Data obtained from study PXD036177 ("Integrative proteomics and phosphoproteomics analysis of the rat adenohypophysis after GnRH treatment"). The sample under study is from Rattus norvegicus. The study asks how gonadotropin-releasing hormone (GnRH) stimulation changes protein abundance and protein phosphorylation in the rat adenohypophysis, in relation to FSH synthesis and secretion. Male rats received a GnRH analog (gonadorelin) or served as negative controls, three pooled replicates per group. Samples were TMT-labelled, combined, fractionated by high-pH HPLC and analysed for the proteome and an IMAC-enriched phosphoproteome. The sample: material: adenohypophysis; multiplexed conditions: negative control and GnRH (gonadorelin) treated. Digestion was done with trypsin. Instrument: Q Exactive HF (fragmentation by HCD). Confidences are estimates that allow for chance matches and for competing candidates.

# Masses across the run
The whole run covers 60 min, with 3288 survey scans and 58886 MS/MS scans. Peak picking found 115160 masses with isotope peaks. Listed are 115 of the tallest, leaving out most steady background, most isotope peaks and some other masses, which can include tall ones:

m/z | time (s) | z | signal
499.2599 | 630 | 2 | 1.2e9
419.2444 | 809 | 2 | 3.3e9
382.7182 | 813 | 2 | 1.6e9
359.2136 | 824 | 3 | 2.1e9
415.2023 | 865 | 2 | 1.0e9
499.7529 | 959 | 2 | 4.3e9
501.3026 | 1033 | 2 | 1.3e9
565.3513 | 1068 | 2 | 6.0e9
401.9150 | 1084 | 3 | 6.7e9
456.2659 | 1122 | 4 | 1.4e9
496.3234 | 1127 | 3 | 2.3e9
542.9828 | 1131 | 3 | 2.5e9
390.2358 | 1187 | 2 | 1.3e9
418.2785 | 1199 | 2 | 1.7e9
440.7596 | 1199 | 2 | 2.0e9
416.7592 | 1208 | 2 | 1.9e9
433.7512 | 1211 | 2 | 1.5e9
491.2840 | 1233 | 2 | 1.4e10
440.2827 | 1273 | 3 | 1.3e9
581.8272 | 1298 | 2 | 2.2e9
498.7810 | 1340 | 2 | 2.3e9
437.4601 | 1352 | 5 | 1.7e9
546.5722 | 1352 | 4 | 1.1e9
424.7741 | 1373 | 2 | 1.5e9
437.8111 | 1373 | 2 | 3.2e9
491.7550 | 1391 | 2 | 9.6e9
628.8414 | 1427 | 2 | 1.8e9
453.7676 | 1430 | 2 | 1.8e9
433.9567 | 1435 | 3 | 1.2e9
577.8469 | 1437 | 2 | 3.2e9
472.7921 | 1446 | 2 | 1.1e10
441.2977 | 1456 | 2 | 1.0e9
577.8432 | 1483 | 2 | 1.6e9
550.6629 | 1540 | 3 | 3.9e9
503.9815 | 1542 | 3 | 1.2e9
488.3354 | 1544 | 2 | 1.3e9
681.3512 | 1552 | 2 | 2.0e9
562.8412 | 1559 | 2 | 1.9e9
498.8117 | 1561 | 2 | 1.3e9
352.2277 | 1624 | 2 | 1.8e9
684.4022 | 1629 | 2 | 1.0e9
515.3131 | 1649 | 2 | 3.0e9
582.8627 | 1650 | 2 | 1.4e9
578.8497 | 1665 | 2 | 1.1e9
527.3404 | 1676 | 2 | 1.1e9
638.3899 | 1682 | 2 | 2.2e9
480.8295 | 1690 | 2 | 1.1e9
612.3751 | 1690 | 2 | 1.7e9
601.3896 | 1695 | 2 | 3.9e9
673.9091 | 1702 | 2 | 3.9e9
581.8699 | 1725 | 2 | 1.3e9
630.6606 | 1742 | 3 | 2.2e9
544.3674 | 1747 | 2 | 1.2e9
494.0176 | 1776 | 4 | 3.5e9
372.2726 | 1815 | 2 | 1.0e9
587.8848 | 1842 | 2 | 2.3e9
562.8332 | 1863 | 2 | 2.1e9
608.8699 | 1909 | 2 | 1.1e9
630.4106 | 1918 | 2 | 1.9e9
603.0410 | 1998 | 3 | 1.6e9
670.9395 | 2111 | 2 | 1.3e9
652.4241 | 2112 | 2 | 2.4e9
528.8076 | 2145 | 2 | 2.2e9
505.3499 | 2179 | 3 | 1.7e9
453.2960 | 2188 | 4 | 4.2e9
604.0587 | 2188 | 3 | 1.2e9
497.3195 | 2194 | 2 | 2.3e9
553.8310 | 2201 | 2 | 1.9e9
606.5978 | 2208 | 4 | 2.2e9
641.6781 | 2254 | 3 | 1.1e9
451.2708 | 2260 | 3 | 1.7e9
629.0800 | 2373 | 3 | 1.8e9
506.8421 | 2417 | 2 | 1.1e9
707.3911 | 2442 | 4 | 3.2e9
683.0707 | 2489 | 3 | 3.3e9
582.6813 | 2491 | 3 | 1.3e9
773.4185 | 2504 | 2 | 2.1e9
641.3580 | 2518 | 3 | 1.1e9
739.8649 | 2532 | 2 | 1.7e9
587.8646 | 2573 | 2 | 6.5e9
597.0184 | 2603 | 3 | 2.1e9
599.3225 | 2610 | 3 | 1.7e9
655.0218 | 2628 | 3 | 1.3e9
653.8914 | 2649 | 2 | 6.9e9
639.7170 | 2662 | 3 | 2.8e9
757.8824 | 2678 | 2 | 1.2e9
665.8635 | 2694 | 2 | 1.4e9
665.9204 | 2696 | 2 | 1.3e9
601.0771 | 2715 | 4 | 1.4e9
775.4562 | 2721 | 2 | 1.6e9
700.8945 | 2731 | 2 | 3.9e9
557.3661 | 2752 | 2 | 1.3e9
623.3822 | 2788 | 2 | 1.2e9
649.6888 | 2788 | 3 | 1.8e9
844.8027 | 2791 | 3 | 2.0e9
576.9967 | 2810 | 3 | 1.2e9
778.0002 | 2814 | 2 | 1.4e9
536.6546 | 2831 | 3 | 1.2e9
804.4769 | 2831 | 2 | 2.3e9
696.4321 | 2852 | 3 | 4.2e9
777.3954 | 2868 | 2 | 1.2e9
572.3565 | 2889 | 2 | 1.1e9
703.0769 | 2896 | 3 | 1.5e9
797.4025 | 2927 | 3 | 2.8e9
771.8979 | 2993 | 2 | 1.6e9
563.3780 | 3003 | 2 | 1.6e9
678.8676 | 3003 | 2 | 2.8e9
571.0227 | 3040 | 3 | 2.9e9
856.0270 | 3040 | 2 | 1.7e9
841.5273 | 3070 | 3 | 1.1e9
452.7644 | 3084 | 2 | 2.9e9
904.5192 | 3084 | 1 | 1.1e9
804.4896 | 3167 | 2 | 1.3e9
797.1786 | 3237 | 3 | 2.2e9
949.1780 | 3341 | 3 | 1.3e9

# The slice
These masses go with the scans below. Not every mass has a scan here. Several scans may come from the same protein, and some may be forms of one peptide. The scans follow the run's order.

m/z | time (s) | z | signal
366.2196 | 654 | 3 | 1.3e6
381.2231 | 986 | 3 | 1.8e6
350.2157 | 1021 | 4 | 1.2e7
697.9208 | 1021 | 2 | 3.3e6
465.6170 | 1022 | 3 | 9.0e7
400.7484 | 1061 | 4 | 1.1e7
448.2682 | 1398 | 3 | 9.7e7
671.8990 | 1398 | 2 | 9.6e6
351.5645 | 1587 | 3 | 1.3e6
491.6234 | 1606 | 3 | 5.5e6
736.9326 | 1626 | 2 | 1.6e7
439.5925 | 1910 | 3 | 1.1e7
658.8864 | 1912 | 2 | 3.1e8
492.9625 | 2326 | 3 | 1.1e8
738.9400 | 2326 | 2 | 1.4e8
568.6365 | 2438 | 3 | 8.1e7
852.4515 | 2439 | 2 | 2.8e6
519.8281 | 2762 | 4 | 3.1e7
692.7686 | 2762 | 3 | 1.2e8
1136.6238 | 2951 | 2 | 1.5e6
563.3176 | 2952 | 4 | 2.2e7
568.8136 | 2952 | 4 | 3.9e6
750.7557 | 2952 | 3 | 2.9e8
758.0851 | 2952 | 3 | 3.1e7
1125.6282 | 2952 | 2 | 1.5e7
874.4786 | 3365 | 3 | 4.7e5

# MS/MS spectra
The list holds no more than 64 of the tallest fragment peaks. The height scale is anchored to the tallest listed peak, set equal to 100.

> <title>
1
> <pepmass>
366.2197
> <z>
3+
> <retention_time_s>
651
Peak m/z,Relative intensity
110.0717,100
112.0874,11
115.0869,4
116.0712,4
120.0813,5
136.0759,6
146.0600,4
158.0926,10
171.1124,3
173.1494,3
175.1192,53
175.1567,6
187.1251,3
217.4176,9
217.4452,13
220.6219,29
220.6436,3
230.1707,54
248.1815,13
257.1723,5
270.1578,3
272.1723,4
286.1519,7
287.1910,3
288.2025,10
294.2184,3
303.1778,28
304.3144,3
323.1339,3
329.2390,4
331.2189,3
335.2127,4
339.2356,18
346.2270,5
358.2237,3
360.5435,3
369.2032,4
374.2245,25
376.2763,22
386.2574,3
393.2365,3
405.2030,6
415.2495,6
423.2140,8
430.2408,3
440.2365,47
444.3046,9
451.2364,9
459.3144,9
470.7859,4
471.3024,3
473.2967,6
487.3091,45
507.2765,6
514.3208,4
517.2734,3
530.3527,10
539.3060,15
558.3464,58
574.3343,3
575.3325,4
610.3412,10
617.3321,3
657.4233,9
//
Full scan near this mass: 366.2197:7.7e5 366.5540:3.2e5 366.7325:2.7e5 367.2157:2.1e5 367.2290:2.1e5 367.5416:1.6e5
Suggested sequence: [TMT6plex]-GSLAVHQR (99%)
From: Zinc finger protein 637 (Zfp637, A0A8I6A6H3)
Ions assigned: 175.1192 is y1, 303.1778 is y2, 440.2365 is y3, 220.6219 is y3++, 539.3060 is y4, 270.1578 is y4++, 610.3412 is y5, 287.1910 is b1, 374.2245 is b2, 487.3091 is b3, 558.3464 is b4, 158.0926 is y1-NH3, 286.1519 is y2-NH3, 423.2140 is y3-NH3, 346.2270 is a2, 459.3144 is a3, 530.3527 is a4, 360.5435 is p-NH3+++, 171.1124 is internal-AV, 110.0717 is Imm-H, 112.0874 is Imm-R-NH3, 230.1707 is cleaved tag

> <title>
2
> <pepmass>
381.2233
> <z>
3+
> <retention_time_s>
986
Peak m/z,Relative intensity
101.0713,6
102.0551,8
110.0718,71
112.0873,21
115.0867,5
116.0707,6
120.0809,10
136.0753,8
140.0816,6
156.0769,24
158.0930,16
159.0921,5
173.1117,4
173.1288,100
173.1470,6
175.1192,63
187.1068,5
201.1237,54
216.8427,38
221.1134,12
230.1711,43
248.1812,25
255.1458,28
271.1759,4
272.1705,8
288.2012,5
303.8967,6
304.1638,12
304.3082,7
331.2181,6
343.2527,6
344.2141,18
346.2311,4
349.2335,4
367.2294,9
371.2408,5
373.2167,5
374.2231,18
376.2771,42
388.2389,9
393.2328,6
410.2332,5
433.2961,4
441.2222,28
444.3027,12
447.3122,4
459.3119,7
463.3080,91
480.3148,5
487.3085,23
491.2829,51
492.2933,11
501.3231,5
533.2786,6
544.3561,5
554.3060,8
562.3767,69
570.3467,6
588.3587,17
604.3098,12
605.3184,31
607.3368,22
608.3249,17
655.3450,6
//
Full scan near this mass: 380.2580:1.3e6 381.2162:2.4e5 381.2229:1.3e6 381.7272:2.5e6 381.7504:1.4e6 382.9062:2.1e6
Suggested sequence: [TMT6plex]-GSLTLHER (99%)
From: Zinc finger protein 637 (Zfp637, A0A8I6A6H3)
Ions assigned: 175.1192 is y1, 304.1638 is y2, 441.2222 is y3, 221.1134 is y3++, 554.3060 is y4, 655.3450 is y5, 374.2231 is b2, 487.3085 is b3, 588.3587 is b4, 158.0930 is y1-NH3, 570.3467 is b4-H2O, 346.2311 is a2, 459.3119 is a3, 102.0551 is Imm-E, 110.0718 is Imm-H, 112.0873 is Imm-R-NH3, 230.1711 is cleaved tag

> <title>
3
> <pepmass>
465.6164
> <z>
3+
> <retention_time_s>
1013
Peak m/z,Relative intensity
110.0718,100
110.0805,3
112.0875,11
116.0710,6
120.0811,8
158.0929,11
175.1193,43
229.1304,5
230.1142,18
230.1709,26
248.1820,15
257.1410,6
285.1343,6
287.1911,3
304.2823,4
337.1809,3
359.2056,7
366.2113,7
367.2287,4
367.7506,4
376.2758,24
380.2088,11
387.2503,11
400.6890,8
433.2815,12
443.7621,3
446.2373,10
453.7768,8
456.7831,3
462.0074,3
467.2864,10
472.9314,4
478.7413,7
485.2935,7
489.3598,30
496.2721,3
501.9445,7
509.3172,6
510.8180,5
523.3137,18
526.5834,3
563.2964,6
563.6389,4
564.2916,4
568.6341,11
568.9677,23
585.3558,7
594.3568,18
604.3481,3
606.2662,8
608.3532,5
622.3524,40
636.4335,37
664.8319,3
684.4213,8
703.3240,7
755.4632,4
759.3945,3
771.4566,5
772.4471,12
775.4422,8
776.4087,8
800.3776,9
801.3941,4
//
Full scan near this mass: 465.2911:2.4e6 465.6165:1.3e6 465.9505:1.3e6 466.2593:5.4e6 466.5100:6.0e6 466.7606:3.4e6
Suggested sequence: [TMT6plex]-GPTHHFIK[TMT6plex] (99%)
From: Alpha-1-macroglobulin (A1m, Q63041)
Ions assigned: 376.2758 is y1, 489.3598 is y2, 636.4335 is y3, 387.2503 is y4++, 287.1911 is b1, 485.2935 is b3, 622.3524 is b4, 380.2088 is b5++, 467.2864 is b3-H2O, 594.3568 is a4, 110.0718 is Imm-H, 120.0811 is Imm-F, 230.1709 is cleaved tag
Probably co-isolated: [TMT6plex]-FK[TMT6plex]GDRPPC[Carbamidomethyl]SPSR [z=4] - 175.1193 is y1, 359.2056 is y3, 446.2373 is y4, 606.2662 is y5, 703.3240 is y6, 800.3776 is y7

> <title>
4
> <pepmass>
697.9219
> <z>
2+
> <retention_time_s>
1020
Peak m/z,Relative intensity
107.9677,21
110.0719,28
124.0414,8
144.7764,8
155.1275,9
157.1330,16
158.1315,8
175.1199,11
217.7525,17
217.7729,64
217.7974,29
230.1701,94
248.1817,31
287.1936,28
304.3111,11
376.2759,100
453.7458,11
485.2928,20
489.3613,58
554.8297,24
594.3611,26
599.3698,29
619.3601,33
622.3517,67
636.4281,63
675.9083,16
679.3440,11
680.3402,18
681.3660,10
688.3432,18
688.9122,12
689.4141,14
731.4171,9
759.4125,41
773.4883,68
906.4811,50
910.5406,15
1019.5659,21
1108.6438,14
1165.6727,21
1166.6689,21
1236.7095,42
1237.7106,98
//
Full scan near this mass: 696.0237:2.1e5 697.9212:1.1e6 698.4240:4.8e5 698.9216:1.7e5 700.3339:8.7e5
Same neutral mass as scan 3, at another charge and at about the same time. Shared peaks include scan 3's b1, b3, b4, y1, y2 and y3.
Suggested sequence: [TMT6plex]-GPTHHFIK[TMT6plex] (99%)
From: Alpha-1-macroglobulin (A1m, Q63041)
Ions assigned: 376.2759 is y1, 489.3613 is y2, 636.4281 is y3, 773.4883 is y4, 910.5406 is y5, 1108.6438 is y7, 554.8297 is y7++, 287.1936 is b1, 485.2928 is b3, 622.3517 is b4, 759.4125 is b5, 906.4811 is b6, 453.7458 is b6++, 1019.5659 is b7, 594.3611 is a4, 731.4171 is a5, 688.9122 is p-H2O++, 689.4141 is p-NH3++, 110.0719 is Imm-H, 230.1701 is cleaved tag

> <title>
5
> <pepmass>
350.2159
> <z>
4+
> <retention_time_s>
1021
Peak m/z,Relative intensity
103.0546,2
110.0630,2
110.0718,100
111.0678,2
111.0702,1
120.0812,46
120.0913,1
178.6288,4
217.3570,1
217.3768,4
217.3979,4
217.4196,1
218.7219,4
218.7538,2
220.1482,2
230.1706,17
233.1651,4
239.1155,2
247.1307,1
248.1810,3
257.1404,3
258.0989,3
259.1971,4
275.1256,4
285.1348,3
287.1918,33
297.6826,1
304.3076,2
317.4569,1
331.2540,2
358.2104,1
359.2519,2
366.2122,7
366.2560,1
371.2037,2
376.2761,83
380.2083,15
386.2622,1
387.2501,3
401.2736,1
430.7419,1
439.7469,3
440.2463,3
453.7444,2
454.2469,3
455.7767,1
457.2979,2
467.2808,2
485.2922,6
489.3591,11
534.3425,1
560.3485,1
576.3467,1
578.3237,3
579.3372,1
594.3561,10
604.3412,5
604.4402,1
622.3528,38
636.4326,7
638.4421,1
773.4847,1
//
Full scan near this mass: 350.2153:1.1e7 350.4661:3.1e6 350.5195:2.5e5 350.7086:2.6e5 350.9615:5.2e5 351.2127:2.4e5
Suggested sequence: [TMT6plex]-GPTHHFIK[TMT6plex] picked at isotope +3 (99%)
From: Alpha-1-macroglobulin (A1m, Q63041)
Ions assigned: 376.2761 is y1, 489.3591 is y2, 636.4326 is y3, 773.4847 is y4, 387.2501 is y4++, 455.7767 is y5++, 287.1918 is b1, 485.2922 is b3, 622.3528 is b4, 380.2083 is b5++, 453.7444 is b6++, 359.2519 is y1-NH3, 467.2808 is b3-H2O, 604.3412 is b4-H2O, 371.2037 is b5-H2O++, 259.1971 is a1, 457.2979 is a3, 594.3561 is a4, 239.1155 is internal-TH, 247.1307 is internal-HH-CO, 257.1404 is internal-HF-CO, 275.1256 is internal-HH, 285.1348 is internal-HF, 110.0718 is Imm-H, 120.0812 is Imm-F, 230.1706 is cleaved tag, 454.2469 is b6++ isotope

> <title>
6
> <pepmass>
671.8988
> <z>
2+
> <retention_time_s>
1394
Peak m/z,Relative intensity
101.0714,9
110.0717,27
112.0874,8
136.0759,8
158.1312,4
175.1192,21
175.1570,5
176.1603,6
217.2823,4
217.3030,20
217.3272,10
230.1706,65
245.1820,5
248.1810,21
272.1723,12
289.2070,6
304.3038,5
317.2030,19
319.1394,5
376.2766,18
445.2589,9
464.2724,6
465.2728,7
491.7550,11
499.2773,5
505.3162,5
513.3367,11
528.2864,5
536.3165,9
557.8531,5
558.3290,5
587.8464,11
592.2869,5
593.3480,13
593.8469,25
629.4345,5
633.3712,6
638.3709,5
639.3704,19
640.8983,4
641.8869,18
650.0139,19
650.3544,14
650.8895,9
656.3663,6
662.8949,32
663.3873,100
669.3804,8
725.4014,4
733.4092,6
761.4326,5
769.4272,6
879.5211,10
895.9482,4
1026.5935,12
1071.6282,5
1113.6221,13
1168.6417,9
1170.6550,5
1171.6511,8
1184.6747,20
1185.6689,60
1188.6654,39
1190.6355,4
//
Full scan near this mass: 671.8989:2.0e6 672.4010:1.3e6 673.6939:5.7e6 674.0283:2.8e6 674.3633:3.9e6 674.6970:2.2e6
Suggested sequence: [TMT6plex]-SFSYK[TMT6plex]PR (95%)
From: Alpha-1-macroglobulin (A1m, Q63041)
Ions assigned: 175.1192 is y1, 272.1723 is y2, 629.4345 is y3, 879.5211 is y5, 1026.5935 is y6, 317.2030 is b1, 464.2724 is b2, 1071.6282 is b5, 536.3165 is b5++, 289.2070 is a1, 662.8949 is p-H2O++, 663.3873 is p-NH3++, 112.0874 is Imm-R-NH3, 136.0759 is Imm-Y, 230.1706 is cleaved tag

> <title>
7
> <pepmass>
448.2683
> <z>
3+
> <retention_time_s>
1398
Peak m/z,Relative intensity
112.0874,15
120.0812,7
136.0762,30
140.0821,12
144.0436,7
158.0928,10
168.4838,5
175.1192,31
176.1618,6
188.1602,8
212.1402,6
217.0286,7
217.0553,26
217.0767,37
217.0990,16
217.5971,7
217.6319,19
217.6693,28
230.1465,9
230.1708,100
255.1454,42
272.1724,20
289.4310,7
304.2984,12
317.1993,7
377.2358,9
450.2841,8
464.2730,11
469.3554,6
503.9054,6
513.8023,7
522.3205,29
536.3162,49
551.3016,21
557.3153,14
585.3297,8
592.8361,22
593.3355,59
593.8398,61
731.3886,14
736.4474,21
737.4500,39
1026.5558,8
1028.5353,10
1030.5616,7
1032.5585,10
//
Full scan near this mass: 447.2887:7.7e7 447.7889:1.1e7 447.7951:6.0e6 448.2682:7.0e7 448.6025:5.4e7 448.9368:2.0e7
Same neutral mass as scan 6, in a different charge state and at about the same time. Recurring here: that scan's b1, b2, b5++, y1 and y2.
Suggested sequence: [TMT6plex]-SFSYK[TMT6plex]PR (95%)
From: Alpha-1-macroglobulin (A1m, Q63041)
Ions assigned: 175.1192 is y1, 272.1724 is y2, 513.8023 is y6++, 317.1993 is b1, 464.2730 is b2, 551.3016 is b3, 536.3162 is b5++, 158.0928 is y1-NH3, 255.1454 is y2-NH3, 112.0874 is Imm-R-NH3, 120.0812 is Imm-F, 136.0762 is Imm-Y, 230.1708 is cleaved tag

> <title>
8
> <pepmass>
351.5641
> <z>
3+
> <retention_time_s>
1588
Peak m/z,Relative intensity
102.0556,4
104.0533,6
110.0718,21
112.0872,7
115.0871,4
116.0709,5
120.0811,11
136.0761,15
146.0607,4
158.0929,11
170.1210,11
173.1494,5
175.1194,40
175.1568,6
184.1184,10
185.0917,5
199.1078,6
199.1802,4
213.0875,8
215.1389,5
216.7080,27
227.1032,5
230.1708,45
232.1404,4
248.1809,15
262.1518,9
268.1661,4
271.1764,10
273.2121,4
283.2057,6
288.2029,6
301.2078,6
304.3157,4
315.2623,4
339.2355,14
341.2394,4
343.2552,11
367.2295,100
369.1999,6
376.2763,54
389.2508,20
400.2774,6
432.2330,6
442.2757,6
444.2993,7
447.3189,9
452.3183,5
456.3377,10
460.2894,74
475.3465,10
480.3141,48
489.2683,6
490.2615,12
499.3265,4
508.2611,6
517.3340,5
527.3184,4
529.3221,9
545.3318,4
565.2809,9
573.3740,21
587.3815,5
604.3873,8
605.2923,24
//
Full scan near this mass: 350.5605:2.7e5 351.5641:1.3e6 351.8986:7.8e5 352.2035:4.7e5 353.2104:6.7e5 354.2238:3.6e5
Suggested sequence: [TMT6plex]-HLLATLR (99%)
From: Ribosomal RNA-processing protein 8 (Rrp8, Q5U4F0)
Ions assigned: 175.1194 is y1, 288.2029 is y2, 389.2508 is y3, 460.2894 is y4, 573.3740 is y5, 367.2295 is b1, 184.1184 is b1++, 480.3141 is b2, 158.0929 is y1-NH3, 271.1764 is y2-NH3, 442.2757 is y4-H2O, 339.2355 is a1, 452.3183 is a2, 215.1389 is internal-TL, 110.0718 is Imm-H, 112.0872 is Imm-R-NH3, 230.1708 is cleaved tag

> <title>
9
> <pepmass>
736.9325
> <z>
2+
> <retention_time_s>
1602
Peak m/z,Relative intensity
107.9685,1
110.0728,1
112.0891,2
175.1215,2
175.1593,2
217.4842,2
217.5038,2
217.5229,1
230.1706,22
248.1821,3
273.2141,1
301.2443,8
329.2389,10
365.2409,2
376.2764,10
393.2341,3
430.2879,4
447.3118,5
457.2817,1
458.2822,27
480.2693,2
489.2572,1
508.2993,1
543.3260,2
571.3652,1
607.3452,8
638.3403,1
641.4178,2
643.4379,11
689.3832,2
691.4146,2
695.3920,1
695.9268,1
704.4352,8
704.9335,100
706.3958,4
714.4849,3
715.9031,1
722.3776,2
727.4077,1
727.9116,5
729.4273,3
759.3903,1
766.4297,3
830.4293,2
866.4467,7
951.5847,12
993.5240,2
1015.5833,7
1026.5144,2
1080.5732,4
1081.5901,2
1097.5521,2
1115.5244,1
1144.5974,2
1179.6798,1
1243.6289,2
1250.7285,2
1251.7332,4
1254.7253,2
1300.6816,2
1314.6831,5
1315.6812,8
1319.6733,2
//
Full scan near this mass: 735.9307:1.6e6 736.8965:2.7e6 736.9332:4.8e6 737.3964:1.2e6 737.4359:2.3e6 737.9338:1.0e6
Suggested sequence: [TMT6plex]-VEPGM[Oxidation]APVAK[TMT6plex] (99%)
From: Alpha-1-macroglobulin (A1m, Q63041)
Ions assigned: 376.2764 is y1, 447.3118 is y2, 643.4379 is y4, 1015.5833 is y8, 508.2993 is y8++, 329.2389 is b1, 458.2822 is b2, 759.3903 is b5, 830.4293 is b6, 951.5847 is y8-CH4SO, 695.3920 is b5-CH4SO, 766.4297 is b6-CH4SO, 301.2443 is a1, 430.2879 is a2, 704.9335 is p-CH4SO++, 230.1706 is cleaved tag
Probably co-isolated: [TMT6plex]-YSGTLDC[Carbamidomethyl]AK[TMT6plex] [z=2] - 480.2693 is b2, 607.3452 is y3, 638.3403 is b4, 866.4467 is b6, 993.5240 is y7

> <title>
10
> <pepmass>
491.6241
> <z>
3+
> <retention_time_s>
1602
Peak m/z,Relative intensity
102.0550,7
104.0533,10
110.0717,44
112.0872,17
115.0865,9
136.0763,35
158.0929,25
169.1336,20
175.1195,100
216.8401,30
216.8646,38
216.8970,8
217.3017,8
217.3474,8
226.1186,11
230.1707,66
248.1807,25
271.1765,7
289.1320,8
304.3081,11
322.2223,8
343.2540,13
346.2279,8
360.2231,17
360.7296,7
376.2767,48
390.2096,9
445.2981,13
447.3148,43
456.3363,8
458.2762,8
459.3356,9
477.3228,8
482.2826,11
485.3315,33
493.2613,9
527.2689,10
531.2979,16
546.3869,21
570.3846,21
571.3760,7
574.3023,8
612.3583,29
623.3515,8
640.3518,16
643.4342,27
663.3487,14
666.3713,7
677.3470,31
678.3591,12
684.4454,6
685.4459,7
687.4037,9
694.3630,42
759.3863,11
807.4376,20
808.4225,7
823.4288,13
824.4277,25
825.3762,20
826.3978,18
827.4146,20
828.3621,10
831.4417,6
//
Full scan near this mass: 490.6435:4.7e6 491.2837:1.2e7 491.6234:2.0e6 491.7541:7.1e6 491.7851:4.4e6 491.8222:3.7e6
Same neutral mass as scan 9, in a different charge state and at about the same time. The peaks in common include that scan's b2, b5, y1, y2 and y4.
Suggested sequence: [TMT6plex]-VEPGM[Oxidation]APVAK[TMT6plex] (99%)
From: Alpha-1-macroglobulin (A1m, Q63041)
Ions assigned: 376.2767 is y1, 447.3148 is y2, 546.3869 is y3, 643.4342 is y4, 322.2223 is y4++, 458.2762 is b2, 612.3583 is b4, 759.3863 is b5, 102.0550 is Imm-E, 104.0533 is Imm-M, 230.1707 is cleaved tag

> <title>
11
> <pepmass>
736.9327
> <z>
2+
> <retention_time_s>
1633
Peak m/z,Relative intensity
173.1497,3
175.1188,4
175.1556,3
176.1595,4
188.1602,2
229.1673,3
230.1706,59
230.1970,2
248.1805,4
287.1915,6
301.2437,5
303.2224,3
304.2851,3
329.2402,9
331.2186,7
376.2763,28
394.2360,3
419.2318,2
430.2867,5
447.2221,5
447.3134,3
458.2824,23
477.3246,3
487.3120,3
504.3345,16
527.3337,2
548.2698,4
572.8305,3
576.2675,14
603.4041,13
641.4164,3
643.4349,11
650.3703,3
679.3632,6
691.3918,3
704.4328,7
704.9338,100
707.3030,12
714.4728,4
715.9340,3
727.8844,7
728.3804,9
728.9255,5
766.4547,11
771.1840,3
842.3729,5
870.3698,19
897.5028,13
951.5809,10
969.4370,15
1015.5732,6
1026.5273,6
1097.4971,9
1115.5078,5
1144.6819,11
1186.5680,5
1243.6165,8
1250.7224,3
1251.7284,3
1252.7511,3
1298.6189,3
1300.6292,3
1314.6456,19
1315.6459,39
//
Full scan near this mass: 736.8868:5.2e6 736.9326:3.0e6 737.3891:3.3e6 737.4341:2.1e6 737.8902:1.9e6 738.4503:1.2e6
The same neutral mass as scan 10, at another charge. Shared peaks include scan 10's b2, y1, y2 and y4.
Suggested sequence: [TMT6plex]-VEPGM[Oxidation]APVAK[TMT6plex] (99%)
From: Alpha-1-macroglobulin (A1m, Q63041)
Ions assigned: 376.2763 is y1, 447.3134 is y2, 643.4349 is y4, 714.4728 is y5, 1015.5732 is y8, 329.2402 is b1, 458.2824 is b2, 951.5809 is y8-CH4SO, 301.2437 is a1, 430.2867 is a2, 704.9338 is p-CH4SO++, 230.1706 is cleaved tag
Probably co-isolated: [TMT6plex]-GC[Carbamidomethyl]EMYVQK[TMT6plex] [z=2] - 447.2221 is b2, 504.3345 is y2, 576.2675 is b3, 603.4041 is y3, 707.3030 is b4, 870.3698 is b5, 897.5028 is y5, 969.4370 is b6, 1097.4971 is b7

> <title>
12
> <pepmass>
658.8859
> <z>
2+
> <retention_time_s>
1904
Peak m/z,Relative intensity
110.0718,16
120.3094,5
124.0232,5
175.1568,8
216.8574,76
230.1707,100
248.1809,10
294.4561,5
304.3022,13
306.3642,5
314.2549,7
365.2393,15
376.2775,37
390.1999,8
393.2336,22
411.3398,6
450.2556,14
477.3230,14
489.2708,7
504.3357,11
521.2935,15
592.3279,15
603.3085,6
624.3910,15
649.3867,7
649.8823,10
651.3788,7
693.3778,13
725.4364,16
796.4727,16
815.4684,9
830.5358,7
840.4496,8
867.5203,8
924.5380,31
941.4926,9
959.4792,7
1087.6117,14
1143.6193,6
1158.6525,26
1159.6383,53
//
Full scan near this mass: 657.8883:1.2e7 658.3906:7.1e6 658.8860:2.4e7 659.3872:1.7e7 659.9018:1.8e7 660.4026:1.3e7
Suggested sequence: [TMT6plex]-YGAATFTK[TMT6plex] (99%)
From: Alpha-1-macroglobulin (A1m, Q63041)
Ions assigned: 376.2775 is y1, 477.3230 is y2, 624.3910 is y3, 725.4364 is y4, 796.4727 is y5, 867.5203 is y6, 924.5380 is y7, 393.2336 is b1, 450.2556 is b2, 521.2935 is b3, 592.3279 is b4, 693.3778 is b5, 840.4496 is b6, 941.4926 is b7, 365.2393 is a1, 649.8823 is p-H2O++, 230.1707 is cleaved tag

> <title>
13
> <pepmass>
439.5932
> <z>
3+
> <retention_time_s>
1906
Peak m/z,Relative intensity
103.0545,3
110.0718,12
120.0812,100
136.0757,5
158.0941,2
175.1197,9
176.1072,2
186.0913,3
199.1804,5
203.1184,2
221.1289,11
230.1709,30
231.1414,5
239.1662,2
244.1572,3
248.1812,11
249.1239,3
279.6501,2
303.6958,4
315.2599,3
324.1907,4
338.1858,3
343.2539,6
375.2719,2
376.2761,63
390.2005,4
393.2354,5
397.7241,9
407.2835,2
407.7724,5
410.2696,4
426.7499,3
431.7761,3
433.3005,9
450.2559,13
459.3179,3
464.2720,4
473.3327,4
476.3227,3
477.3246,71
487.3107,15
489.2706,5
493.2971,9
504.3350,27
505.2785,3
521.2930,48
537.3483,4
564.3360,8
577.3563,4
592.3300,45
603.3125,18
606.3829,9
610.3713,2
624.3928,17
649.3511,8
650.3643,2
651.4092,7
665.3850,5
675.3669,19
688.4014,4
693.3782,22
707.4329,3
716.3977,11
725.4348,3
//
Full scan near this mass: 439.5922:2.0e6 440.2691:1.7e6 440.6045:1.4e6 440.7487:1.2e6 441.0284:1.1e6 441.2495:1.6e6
Same neutral mass as scan 12, at another charge and at about the same time. Recurring here: scan 12's b2, b3, b4, b5, y1, y2, y3 and y4.
Suggested sequence: [TMT6plex]-YGAATFTK[TMT6plex] (99%)
From: Alpha-1-macroglobulin (A1m, Q63041)
Ions assigned: 376.2761 is y1, 477.3246 is y2, 239.1662 is y2++, 624.3928 is y3, 725.4348 is y4, 393.2354 is b1, 450.2559 is b2, 521.2930 is b3, 592.3300 is b4, 693.3782 is b5, 459.3179 is y2-H2O, 606.3829 is y3-H2O, 303.6958 is y3-H2O++, 707.4329 is y4-H2O, 675.3669 is b5-H2O, 493.2971 is a3, 564.3360 is a4, 665.3850 is a5, 221.1289 is internal-TF-CO, 249.1239 is internal-TF, 120.0812 is Imm-F, 136.0757 is Imm-Y, 230.1709 is cleaved tag

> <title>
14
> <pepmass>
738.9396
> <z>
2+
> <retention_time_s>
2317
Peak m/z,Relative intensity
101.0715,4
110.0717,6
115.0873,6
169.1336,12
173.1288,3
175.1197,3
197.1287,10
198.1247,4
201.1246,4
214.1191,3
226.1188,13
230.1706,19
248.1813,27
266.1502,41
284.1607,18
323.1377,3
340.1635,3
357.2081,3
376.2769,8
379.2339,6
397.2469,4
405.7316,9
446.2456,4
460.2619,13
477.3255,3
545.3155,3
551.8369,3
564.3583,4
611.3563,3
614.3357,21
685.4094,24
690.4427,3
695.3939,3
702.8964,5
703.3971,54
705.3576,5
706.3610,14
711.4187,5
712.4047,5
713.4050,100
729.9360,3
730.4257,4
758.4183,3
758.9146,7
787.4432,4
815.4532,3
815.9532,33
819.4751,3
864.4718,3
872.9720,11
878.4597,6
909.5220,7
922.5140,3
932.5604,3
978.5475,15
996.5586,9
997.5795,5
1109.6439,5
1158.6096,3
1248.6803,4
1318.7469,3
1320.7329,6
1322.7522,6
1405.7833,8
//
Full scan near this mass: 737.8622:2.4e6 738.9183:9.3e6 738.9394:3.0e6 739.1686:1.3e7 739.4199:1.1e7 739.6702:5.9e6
Suggested sequence: [TMT6plex]-SEVLESLNK[TMT6plex] (90%)
From: Alpha-1-macroglobulin (A1m, Q63041)
Ions assigned: 376.2769 is y1, 690.4427 is y4, 819.4751 is y5, 932.5604 is y6, 446.2456 is b2, 545.3155 is b3, 787.4432 is b5, 729.9360 is p-H2O++, 730.4257 is p-NH3++, 230.1706 is cleaved tag

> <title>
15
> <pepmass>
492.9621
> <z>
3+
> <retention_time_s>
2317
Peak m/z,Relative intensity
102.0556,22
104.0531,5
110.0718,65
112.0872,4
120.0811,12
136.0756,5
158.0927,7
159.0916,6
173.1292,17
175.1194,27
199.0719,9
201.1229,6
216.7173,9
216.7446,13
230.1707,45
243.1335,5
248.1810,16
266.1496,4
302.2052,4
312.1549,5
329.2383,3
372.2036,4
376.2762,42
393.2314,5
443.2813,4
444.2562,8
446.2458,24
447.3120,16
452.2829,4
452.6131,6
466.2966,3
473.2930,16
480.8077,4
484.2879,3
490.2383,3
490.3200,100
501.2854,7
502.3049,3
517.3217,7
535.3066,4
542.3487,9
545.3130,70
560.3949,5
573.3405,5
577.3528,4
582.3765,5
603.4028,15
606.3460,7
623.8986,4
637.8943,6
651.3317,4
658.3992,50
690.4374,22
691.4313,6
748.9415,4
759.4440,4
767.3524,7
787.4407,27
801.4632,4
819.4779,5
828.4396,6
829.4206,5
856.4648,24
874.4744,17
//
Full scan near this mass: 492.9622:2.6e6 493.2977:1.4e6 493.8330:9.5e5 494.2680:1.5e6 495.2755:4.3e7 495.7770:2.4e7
The same neutral mass as scan 14, in a different charge state and at about the same time. Shared peaks include that scan's b2, b3, b5, y1, y4 and y5.
Suggested sequence: [TMT6plex]-SEVLESLNK[TMT6plex] (99%)
From: Alpha-1-macroglobulin (A1m, Q63041)
Ions assigned: 376.2762 is y1, 490.3200 is y2, 603.4028 is y3, 302.2052 is y3++, 690.4374 is y4, 819.4779 is y5, 446.2458 is b2, 545.3130 is b3, 658.3992 is b4, 787.4407 is b5, 874.4744 is b6, 473.2930 is y2-NH3, 801.4632 is y5-H2O, 856.4648 is b6-H2O, 517.3217 is a3, 759.4440 is a5, 173.1292 is internal-SL-CO, 201.1229 is internal-SL, 243.1335 is internal-LE, 102.0556 is Imm-E, 230.1707 is cleaved tag

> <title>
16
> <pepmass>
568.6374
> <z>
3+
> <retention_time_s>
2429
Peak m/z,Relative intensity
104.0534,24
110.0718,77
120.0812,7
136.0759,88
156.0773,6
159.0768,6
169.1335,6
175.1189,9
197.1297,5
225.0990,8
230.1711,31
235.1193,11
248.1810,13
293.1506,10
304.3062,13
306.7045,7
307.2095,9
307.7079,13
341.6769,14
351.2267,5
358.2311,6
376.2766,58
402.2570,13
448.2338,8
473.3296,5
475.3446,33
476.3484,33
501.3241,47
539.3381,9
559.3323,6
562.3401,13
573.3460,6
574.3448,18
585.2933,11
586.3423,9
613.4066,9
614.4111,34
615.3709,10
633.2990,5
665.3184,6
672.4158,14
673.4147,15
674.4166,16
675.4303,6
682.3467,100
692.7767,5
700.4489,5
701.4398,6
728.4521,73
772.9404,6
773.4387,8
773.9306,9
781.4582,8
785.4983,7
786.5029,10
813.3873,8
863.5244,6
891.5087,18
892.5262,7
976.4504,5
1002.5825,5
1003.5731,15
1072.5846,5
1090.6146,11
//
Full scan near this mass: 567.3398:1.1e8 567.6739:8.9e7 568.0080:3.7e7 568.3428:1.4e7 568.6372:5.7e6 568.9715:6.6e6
Suggested sequence: [TMT6plex]-ATVLNYMPHC[Carbamidomethyl]IR (99%)
From: Alpha-1-macroglobulin (A1m, Q63041)
Ions assigned: 175.1189 is y1, 448.2338 is y3, 585.2933 is y4, 293.1506 is y4++, 682.3467 is y5, 341.6769 is y5++, 813.3873 is y6, 976.4504 is y7, 402.2570 is b2, 501.3241 is b3, 614.4111 is b4, 728.4521 is b5, 891.5087 is b6, 665.3184 is y5-NH3, 473.3296 is a3, 863.5244 is a6, 235.1193 is internal-PH, 104.0534 is Imm-M, 110.0718 is Imm-H, 136.0759 is Imm-Y, 230.1711 is cleaved tag

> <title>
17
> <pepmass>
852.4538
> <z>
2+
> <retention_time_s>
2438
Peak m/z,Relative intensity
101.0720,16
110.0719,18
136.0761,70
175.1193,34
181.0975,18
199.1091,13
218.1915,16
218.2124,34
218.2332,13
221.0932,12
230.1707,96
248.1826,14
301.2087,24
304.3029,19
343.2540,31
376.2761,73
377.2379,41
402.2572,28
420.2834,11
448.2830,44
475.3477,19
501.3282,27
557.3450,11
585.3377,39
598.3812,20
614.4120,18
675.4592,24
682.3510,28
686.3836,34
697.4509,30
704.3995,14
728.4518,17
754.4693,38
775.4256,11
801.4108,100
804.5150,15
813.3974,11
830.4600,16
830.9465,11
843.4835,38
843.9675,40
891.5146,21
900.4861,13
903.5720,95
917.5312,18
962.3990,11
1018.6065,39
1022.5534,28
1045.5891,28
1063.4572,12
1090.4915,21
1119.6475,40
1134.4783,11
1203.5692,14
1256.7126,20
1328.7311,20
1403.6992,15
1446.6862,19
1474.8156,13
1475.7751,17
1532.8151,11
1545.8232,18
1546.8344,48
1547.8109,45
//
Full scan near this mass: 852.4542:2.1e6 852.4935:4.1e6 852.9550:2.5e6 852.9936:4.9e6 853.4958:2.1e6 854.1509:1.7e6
Same neutral mass as scan 16, in a different charge state and at about the same time. Recurring here: scan 16's b2, b3, b4, b5, b6, y1, y5 and y6.
Suggested sequence: [TMT6plex]-ATVLNYMPHC[Carbamidomethyl]IR (99%)
From: Alpha-1-macroglobulin (A1m, Q63041)
Ions assigned: 175.1193 is y1, 682.3510 is y5, 813.3974 is y6, 1090.4915 is y8, 1203.5692 is y9, 1403.6992 is y11, 301.2087 is b1, 402.2572 is b2, 501.3282 is b3, 614.4120 is b4, 728.4518 is b5, 891.5146 is b6, 1022.5534 is b7, 110.0719 is Imm-H, 136.0761 is Imm-Y, 230.1707 is cleaved tag

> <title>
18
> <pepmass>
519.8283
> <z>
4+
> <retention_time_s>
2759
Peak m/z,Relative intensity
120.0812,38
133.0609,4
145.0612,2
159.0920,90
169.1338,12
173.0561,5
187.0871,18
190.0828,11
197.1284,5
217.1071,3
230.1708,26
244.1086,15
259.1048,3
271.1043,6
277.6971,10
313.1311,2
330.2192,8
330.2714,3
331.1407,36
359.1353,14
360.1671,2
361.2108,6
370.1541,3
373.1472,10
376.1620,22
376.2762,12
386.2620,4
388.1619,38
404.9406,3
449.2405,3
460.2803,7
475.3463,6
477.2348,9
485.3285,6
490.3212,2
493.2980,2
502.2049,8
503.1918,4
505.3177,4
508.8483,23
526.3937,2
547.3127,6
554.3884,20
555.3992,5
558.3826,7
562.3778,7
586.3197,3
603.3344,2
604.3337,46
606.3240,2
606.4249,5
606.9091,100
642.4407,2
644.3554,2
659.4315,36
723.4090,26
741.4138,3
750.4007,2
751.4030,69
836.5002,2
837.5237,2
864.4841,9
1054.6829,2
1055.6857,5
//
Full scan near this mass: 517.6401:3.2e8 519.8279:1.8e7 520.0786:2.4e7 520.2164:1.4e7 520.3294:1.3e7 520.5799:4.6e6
Suggested sequence: [TMT6plex]-MVSGFIPVK[TMT6plex]PSVK[TMT6plex] (99%)
From: Alpha-1-macroglobulin (A1m, Q63041)
Ions assigned: 376.2762 is y1, 475.3463 is y2, 562.3778 is y3, 659.4315 is y4, 330.2192 is y4++, 508.8483 is y5++, 558.3826 is y6++, 606.9091 is y7++, 404.9406 is y7+++, 361.2108 is b1, 460.2803 is b2, 547.3127 is b3, 604.3337 is b4, 751.4030 is b5, 864.4841 is b6, 586.3197 is b4-H2O, 723.4090 is a5, 145.0612 is internal-SG, 169.1338 is internal-PV-CO, 197.1284 is internal-PV, 554.3884 is internal-PVK[TMT6plex], 120.0812 is Imm-F, 230.1708 is cleaved tag

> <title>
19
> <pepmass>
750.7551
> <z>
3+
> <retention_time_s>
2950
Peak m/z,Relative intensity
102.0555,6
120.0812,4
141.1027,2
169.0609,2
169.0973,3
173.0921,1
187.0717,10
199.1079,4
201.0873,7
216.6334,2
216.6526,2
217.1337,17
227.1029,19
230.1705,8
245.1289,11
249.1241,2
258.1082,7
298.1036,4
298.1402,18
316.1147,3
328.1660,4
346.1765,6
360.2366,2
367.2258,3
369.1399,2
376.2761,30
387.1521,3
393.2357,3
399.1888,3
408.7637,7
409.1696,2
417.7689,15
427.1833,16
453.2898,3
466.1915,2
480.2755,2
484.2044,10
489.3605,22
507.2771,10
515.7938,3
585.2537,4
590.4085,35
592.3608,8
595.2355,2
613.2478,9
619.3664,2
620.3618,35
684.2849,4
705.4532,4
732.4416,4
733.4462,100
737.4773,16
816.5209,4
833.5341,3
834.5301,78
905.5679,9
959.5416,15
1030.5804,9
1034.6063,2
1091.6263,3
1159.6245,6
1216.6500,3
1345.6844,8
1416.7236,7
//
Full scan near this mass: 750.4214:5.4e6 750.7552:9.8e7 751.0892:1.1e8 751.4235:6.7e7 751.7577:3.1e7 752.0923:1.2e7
Suggested sequence: [TMT6plex]-YNILPEAEGEAPFTLK[TMT6plex] (99%)
From: Alpha-1-macroglobulin (A1m, Q63041)
Ions assigned: 376.2761 is y1, 489.3605 is y2, 590.4085 is y3, 737.4773 is y4, 834.5301 is y5, 417.7689 is y5++, 905.5679 is y6, 453.2898 is y6++, 1034.6063 is y7, 1091.6263 is y8, 393.2357 is b1, 507.2771 is b2, 620.3618 is b3, 733.4462 is b4, 959.5416 is b6, 1030.5804 is b7, 1159.6245 is b8, 1216.6500 is b9, 1345.6844 is b10, 1416.7236 is b11, 360.2366 is y4-H2O++, 816.5209 is y5-H2O, 408.7637 is y5-H2O++, 592.3608 is a3, 705.4532 is a4, 141.1027 is internal-AP-CO, 169.0609 is internal-EG-H2O, 169.0973 is internal-AP, 173.0921 is internal-EA-CO, 187.0717 is internal-EG, 199.1079 is internal-PE-CO, 201.0873 is internal-EA, 217.1337 is internal-PF-CO, 227.1029 is internal-PE, 245.1289 is internal-PF, 249.1241 is internal-FT, 258.1082 is internal-AEG, 298.1036 is internal-EGE-H2O, 298.1402 is internal-PEA, 316.1147 is internal-EGE, 328.1660 is internal-PFT-H2O, 346.1765 is internal-PFT, 387.1521 is internal-EAEG, 427.1833 is internal-PEAE, 484.2044 is internal-PEAEG, 613.2478 is internal-PEAEGE, 102.0555 is Imm-E, 120.0812 is Imm-F, 230.1705 is cleaved tag

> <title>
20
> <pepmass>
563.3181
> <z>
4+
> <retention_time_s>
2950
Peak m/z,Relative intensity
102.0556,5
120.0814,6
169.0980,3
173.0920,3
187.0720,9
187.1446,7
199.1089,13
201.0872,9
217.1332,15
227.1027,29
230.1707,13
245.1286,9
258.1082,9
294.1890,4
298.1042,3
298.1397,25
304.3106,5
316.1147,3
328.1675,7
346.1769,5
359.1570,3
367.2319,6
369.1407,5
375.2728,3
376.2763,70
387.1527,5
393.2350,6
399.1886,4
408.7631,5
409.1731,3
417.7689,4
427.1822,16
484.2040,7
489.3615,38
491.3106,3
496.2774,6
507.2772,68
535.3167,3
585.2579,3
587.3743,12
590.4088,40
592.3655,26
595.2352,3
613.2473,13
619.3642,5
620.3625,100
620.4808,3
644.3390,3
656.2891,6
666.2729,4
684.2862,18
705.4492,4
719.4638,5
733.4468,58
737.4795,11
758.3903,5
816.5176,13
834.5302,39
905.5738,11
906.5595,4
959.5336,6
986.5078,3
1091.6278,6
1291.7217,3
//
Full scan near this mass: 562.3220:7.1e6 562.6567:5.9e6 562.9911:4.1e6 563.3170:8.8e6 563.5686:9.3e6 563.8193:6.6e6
The same neutral mass as scan 19, at another charge and at about the same time. Shared peaks include scan 19's y1, y2, y3, y4, y5, y5++, y6 and y8.
Suggested sequence: [TMT6plex]-YNILPEAEGEAPFTLK[TMT6plex] (99%)
From: Alpha-1-macroglobulin (A1m, Q63041)
Ions assigned: 376.2763 is y1, 489.3615 is y2, 590.4088 is y3, 737.4795 is y4, 834.5302 is y5, 417.7689 is y5++, 905.5738 is y6, 1091.6278 is y8, 1291.7217 is y10, 393.2350 is b1, 507.2772 is b2, 620.3625 is b3, 733.4468 is b4, 959.5336 is b6, 719.4638 is y4-H2O, 816.5176 is y5-H2O, 408.7631 is y5-H2O++, 592.3655 is a3, 705.4492 is a4, 169.0980 is internal-AP, 173.0920 is internal-EA-CO, 187.0720 is internal-EG, 199.1089 is internal-PE-CO, 201.0872 is internal-EA, 217.1332 is internal-PF-CO, 227.1027 is internal-PE, 245.1286 is internal-PF, 258.1082 is internal-AEG, 298.1042 is internal-EGE-H2O, 298.1397 is internal-PEA, 316.1147 is internal-EGE, 328.1675 is internal-PFT-H2O, 346.1769 is internal-PFT, 387.1527 is internal-EAEG, 427.1822 is internal-PEAE, 484.2040 is internal-PEAEG, 613.2473 is internal-PEAEGE, 102.0556 is Imm-E, 120.0814 is Imm-F, 230.1707 is cleaved tag

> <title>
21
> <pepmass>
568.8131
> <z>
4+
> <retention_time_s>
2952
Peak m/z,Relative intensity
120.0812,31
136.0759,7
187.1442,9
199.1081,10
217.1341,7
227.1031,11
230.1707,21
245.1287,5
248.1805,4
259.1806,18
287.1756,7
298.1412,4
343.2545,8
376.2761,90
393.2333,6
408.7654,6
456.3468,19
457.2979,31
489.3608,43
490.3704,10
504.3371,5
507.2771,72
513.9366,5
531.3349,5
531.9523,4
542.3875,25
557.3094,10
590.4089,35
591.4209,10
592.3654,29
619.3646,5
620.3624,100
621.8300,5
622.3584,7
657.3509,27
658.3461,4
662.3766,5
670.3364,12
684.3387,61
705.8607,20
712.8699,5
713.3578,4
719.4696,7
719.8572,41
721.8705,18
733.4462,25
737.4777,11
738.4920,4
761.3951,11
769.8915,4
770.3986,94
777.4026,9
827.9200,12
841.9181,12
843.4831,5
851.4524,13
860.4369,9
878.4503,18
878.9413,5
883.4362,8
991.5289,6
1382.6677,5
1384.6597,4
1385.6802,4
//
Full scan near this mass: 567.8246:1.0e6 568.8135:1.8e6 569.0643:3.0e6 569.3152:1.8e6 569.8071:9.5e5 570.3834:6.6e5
Relative to scan 19, the neutral mass is about 21.98 Da heavier. Recurring here: that scan's b1, b2, b3, b4, y1, y2, y3 and y4.
Suggested sequence: [TMT6plex]-YNILPEAEGEAPFTLK[TMT6plex] with a sodium ion in place of a proton (+21.982 Da) (unlocalised) (90%)
From: Alpha-1-macroglobulin (A1m, Q63041)
Ions assigned: 376.2761 is y1, 489.3608 is y2, 590.4089 is y3, 737.4777 is y4, 621.8300 is y9++, 657.3509 is y10++, 721.8705 is y11++, 770.3986 is y12++, 393.2333 is b1, 507.2771 is b2, 620.3624 is b3, 733.4462 is b4, 719.4696 is y4-H2O, 408.7654 is y5-H2O++, 712.8699 is y11-H2O++, 713.3578 is y11-NH3++, 761.3951 is y12-H2O++, 592.3654 is a3, 199.1081 is internal-PE-CO, 217.1341 is internal-PF-CO, 227.1031 is internal-PE, 245.1287 is internal-PF, 298.1412 is internal-PEA, 120.0812 is Imm-F, 136.0759 is Imm-Y, 230.1707 is cleaved tag

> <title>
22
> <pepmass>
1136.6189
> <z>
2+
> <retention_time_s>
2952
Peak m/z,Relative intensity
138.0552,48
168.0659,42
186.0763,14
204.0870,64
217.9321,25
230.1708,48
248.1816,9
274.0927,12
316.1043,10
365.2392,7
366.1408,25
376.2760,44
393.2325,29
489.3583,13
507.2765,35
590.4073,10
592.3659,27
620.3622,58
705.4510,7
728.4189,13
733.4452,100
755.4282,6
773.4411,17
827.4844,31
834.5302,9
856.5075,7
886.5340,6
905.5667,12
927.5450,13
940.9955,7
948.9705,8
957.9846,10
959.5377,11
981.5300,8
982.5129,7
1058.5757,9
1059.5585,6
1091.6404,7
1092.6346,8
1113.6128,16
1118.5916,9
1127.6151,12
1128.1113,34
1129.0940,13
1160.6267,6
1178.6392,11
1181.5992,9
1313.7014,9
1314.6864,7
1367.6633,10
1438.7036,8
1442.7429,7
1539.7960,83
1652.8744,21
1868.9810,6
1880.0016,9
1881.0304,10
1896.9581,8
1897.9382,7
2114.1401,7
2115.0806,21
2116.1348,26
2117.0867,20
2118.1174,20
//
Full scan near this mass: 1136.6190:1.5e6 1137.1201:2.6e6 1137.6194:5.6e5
The same neutral mass as scan 21, in a different charge state and at about the same time. A modification may sit on another residue here, which would move the fragments between the two sites. The peaks in common include that scan's b1, b2, b3, b4, y1, y2 and y3.
Suggested sequence: [TMT6plex]-YNILPEAEGEAPFTLK[TMT6plex], carrying a sodium ion in place of a proton (+21.982 Da) at an undetermined site (90%)
From: Alpha-1-macroglobulin (A1m, Q63041)
Ions assigned: 376.2760 is y1, 489.3583 is y2, 590.4073 is y3, 834.5302 is y5, 905.5667 is y6, 1113.6128 is y8, 1313.7014 is y10, 1442.7429 is y11, 1539.7960 is y12, 1652.8744 is y13, 1880.0016 is y15, 393.2325 is b1, 507.2765 is b2, 620.3622 is b3, 733.4452 is b4, 959.5377 is b6, 1367.6633 is b10, 1438.7036 is b11, 1896.9581 is b15, 365.2392 is a1, 592.3659 is a3, 705.4510 is a4, 1127.6151 is p-H2O++, 1128.1113 is p-NH3++, 230.1708 is cleaved tag

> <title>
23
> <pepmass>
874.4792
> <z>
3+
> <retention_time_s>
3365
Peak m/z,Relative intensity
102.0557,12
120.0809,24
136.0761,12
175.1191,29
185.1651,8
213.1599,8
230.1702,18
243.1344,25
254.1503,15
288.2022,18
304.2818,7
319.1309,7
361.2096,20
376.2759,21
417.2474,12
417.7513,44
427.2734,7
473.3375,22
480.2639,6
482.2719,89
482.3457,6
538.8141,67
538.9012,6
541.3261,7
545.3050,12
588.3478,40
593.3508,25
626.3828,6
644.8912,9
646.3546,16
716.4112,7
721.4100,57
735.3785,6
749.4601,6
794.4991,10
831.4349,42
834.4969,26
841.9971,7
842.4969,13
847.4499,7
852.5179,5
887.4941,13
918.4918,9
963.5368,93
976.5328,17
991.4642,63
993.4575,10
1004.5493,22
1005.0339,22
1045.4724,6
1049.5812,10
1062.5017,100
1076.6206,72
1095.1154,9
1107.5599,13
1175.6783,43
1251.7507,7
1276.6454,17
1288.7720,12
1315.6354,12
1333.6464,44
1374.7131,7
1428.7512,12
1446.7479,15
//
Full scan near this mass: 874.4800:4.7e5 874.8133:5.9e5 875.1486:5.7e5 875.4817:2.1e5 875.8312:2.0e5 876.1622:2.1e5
Suggested sequence: [TMT6plex]-SYIQLELVLGTLAC[Carbamidomethyl]GQTQEIR (99%)
From: Alpha-1-macroglobulin (A1m, Q63041)
Ions assigned: 175.1191 is y1, 288.2022 is y2, 417.2474 is y3, 545.3050 is y4, 646.3546 is y5, 831.4349 is y7, 991.4642 is y8, 1062.5017 is y9, 1276.6454 is y11, 1333.6464 is y12, 1446.7479 is y13, 480.2639 is b2, 593.3508 is b3, 721.4100 is b4, 834.4969 is b5, 963.5368 is b6, 1076.6206 is b7, 1175.6783 is b8, 1288.7720 is b9, 1045.4724 is y9-NH3, 1315.6354 is y12-H2O, 185.1651 is internal-LV-CO, 213.1599 is internal-LV, 243.1344 is internal-LE, 102.0557 is Imm-E, 136.0761 is Imm-Y, 230.1702 is cleaved tag

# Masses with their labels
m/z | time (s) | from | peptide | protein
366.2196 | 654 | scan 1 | [TMT6plex]-GSLAVHQR | Zfp637
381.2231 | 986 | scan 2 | [TMT6plex]-GSLTLHER | Zfp637
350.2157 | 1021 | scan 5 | [TMT6plex]-GPTHHFIK[TMT6plex] picked at isotope +3 | A1m
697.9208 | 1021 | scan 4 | [TMT6plex]-GPTHHFIK[TMT6plex] | A1m
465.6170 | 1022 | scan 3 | [TMT6plex]-GPTHHFIK[TMT6plex] | A1m
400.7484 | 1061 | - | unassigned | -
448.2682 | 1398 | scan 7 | [TMT6plex]-SFSYK[TMT6plex]PR | A1m
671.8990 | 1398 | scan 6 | [TMT6plex]-SFSYK[TMT6plex]PR | A1m
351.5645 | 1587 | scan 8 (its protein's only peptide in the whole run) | [TMT6plex]-HLLATLR | Rrp8 (rests on one peptide)
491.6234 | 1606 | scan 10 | [TMT6plex]-VEPGM[Oxidation]APVAK[TMT6plex] | A1m
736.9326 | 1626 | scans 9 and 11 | [TMT6plex]-VEPGM[Oxidation]APVAK[TMT6plex] | A1m
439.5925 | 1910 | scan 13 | [TMT6plex]-YGAATFTK[TMT6plex] | A1m
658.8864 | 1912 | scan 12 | [TMT6plex]-YGAATFTK[TMT6plex] | A1m
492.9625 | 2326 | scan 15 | [TMT6plex]-SEVLESLNK[TMT6plex] | A1m
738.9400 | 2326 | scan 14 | [TMT6plex]-SEVLESLNK[TMT6plex] | A1m
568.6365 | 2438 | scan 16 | [TMT6plex]-ATVLNYMPHC[Carbamidomethyl]IR | A1m
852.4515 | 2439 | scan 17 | [TMT6plex]-ATVLNYMPHC[Carbamidomethyl]IR | A1m
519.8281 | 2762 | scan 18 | [TMT6plex]-MVSGFIPVK[TMT6plex]PSVK[TMT6plex] | A1m
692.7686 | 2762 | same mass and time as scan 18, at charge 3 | [TMT6plex]-MVSGFIPVK[TMT6plex]PSVK[TMT6plex] | A1m
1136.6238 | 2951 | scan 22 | [TMT6plex]-YNILPEAEGEAPFTLK[TMT6plex] with a sodium ion in place of a proton (+21.982 Da); the site is not settled | A1m
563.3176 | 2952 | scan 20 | [TMT6plex]-YNILPEAEGEAPFTLK[TMT6plex] | A1m
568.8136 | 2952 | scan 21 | [TMT6plex]-YNILPEAEGEAPFTLK[TMT6plex] with a sodium ion in place of a proton (+21.982 Da); the site is not settled | A1m
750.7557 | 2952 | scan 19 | [TMT6plex]-YNILPEAEGEAPFTLK[TMT6plex] | A1m
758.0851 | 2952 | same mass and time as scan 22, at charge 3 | [TMT6plex]-YNILPEAEGEAPFTLK[TMT6plex] with a sodium ion in place of a proton (+21.982 Da); the site is not settled | A1m
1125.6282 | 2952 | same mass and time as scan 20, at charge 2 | [TMT6plex]-YNILPEAEGEAPFTLK[TMT6plex] | A1m
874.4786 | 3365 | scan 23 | [TMT6plex]-SYIQLELVLGTLAC[Carbamidomethyl]GQTQEIR | A1m

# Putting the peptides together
- Scans 1 and 2: 2 peptides of Zinc finger protein 637 (Zfp637, A0A8I6A6H3). These scans cover residues 200-207 and 368-375 of its 383 residues.
- Scans 3, 4, 5, 6, 7, 9, 10, 11, 12, 13, 14, 15, 16, 17, 18, 19, 20, 21, 22 and 23: 9 peptides of Alpha-1-macroglobulin (A1m, Q63041). These scans cover residues 107-114, 456-476, 529-538, 826-837, 1178-1186, 1212-1218, 1287-1294, 1353-1368 and 1409-1421 of its 1500 residues.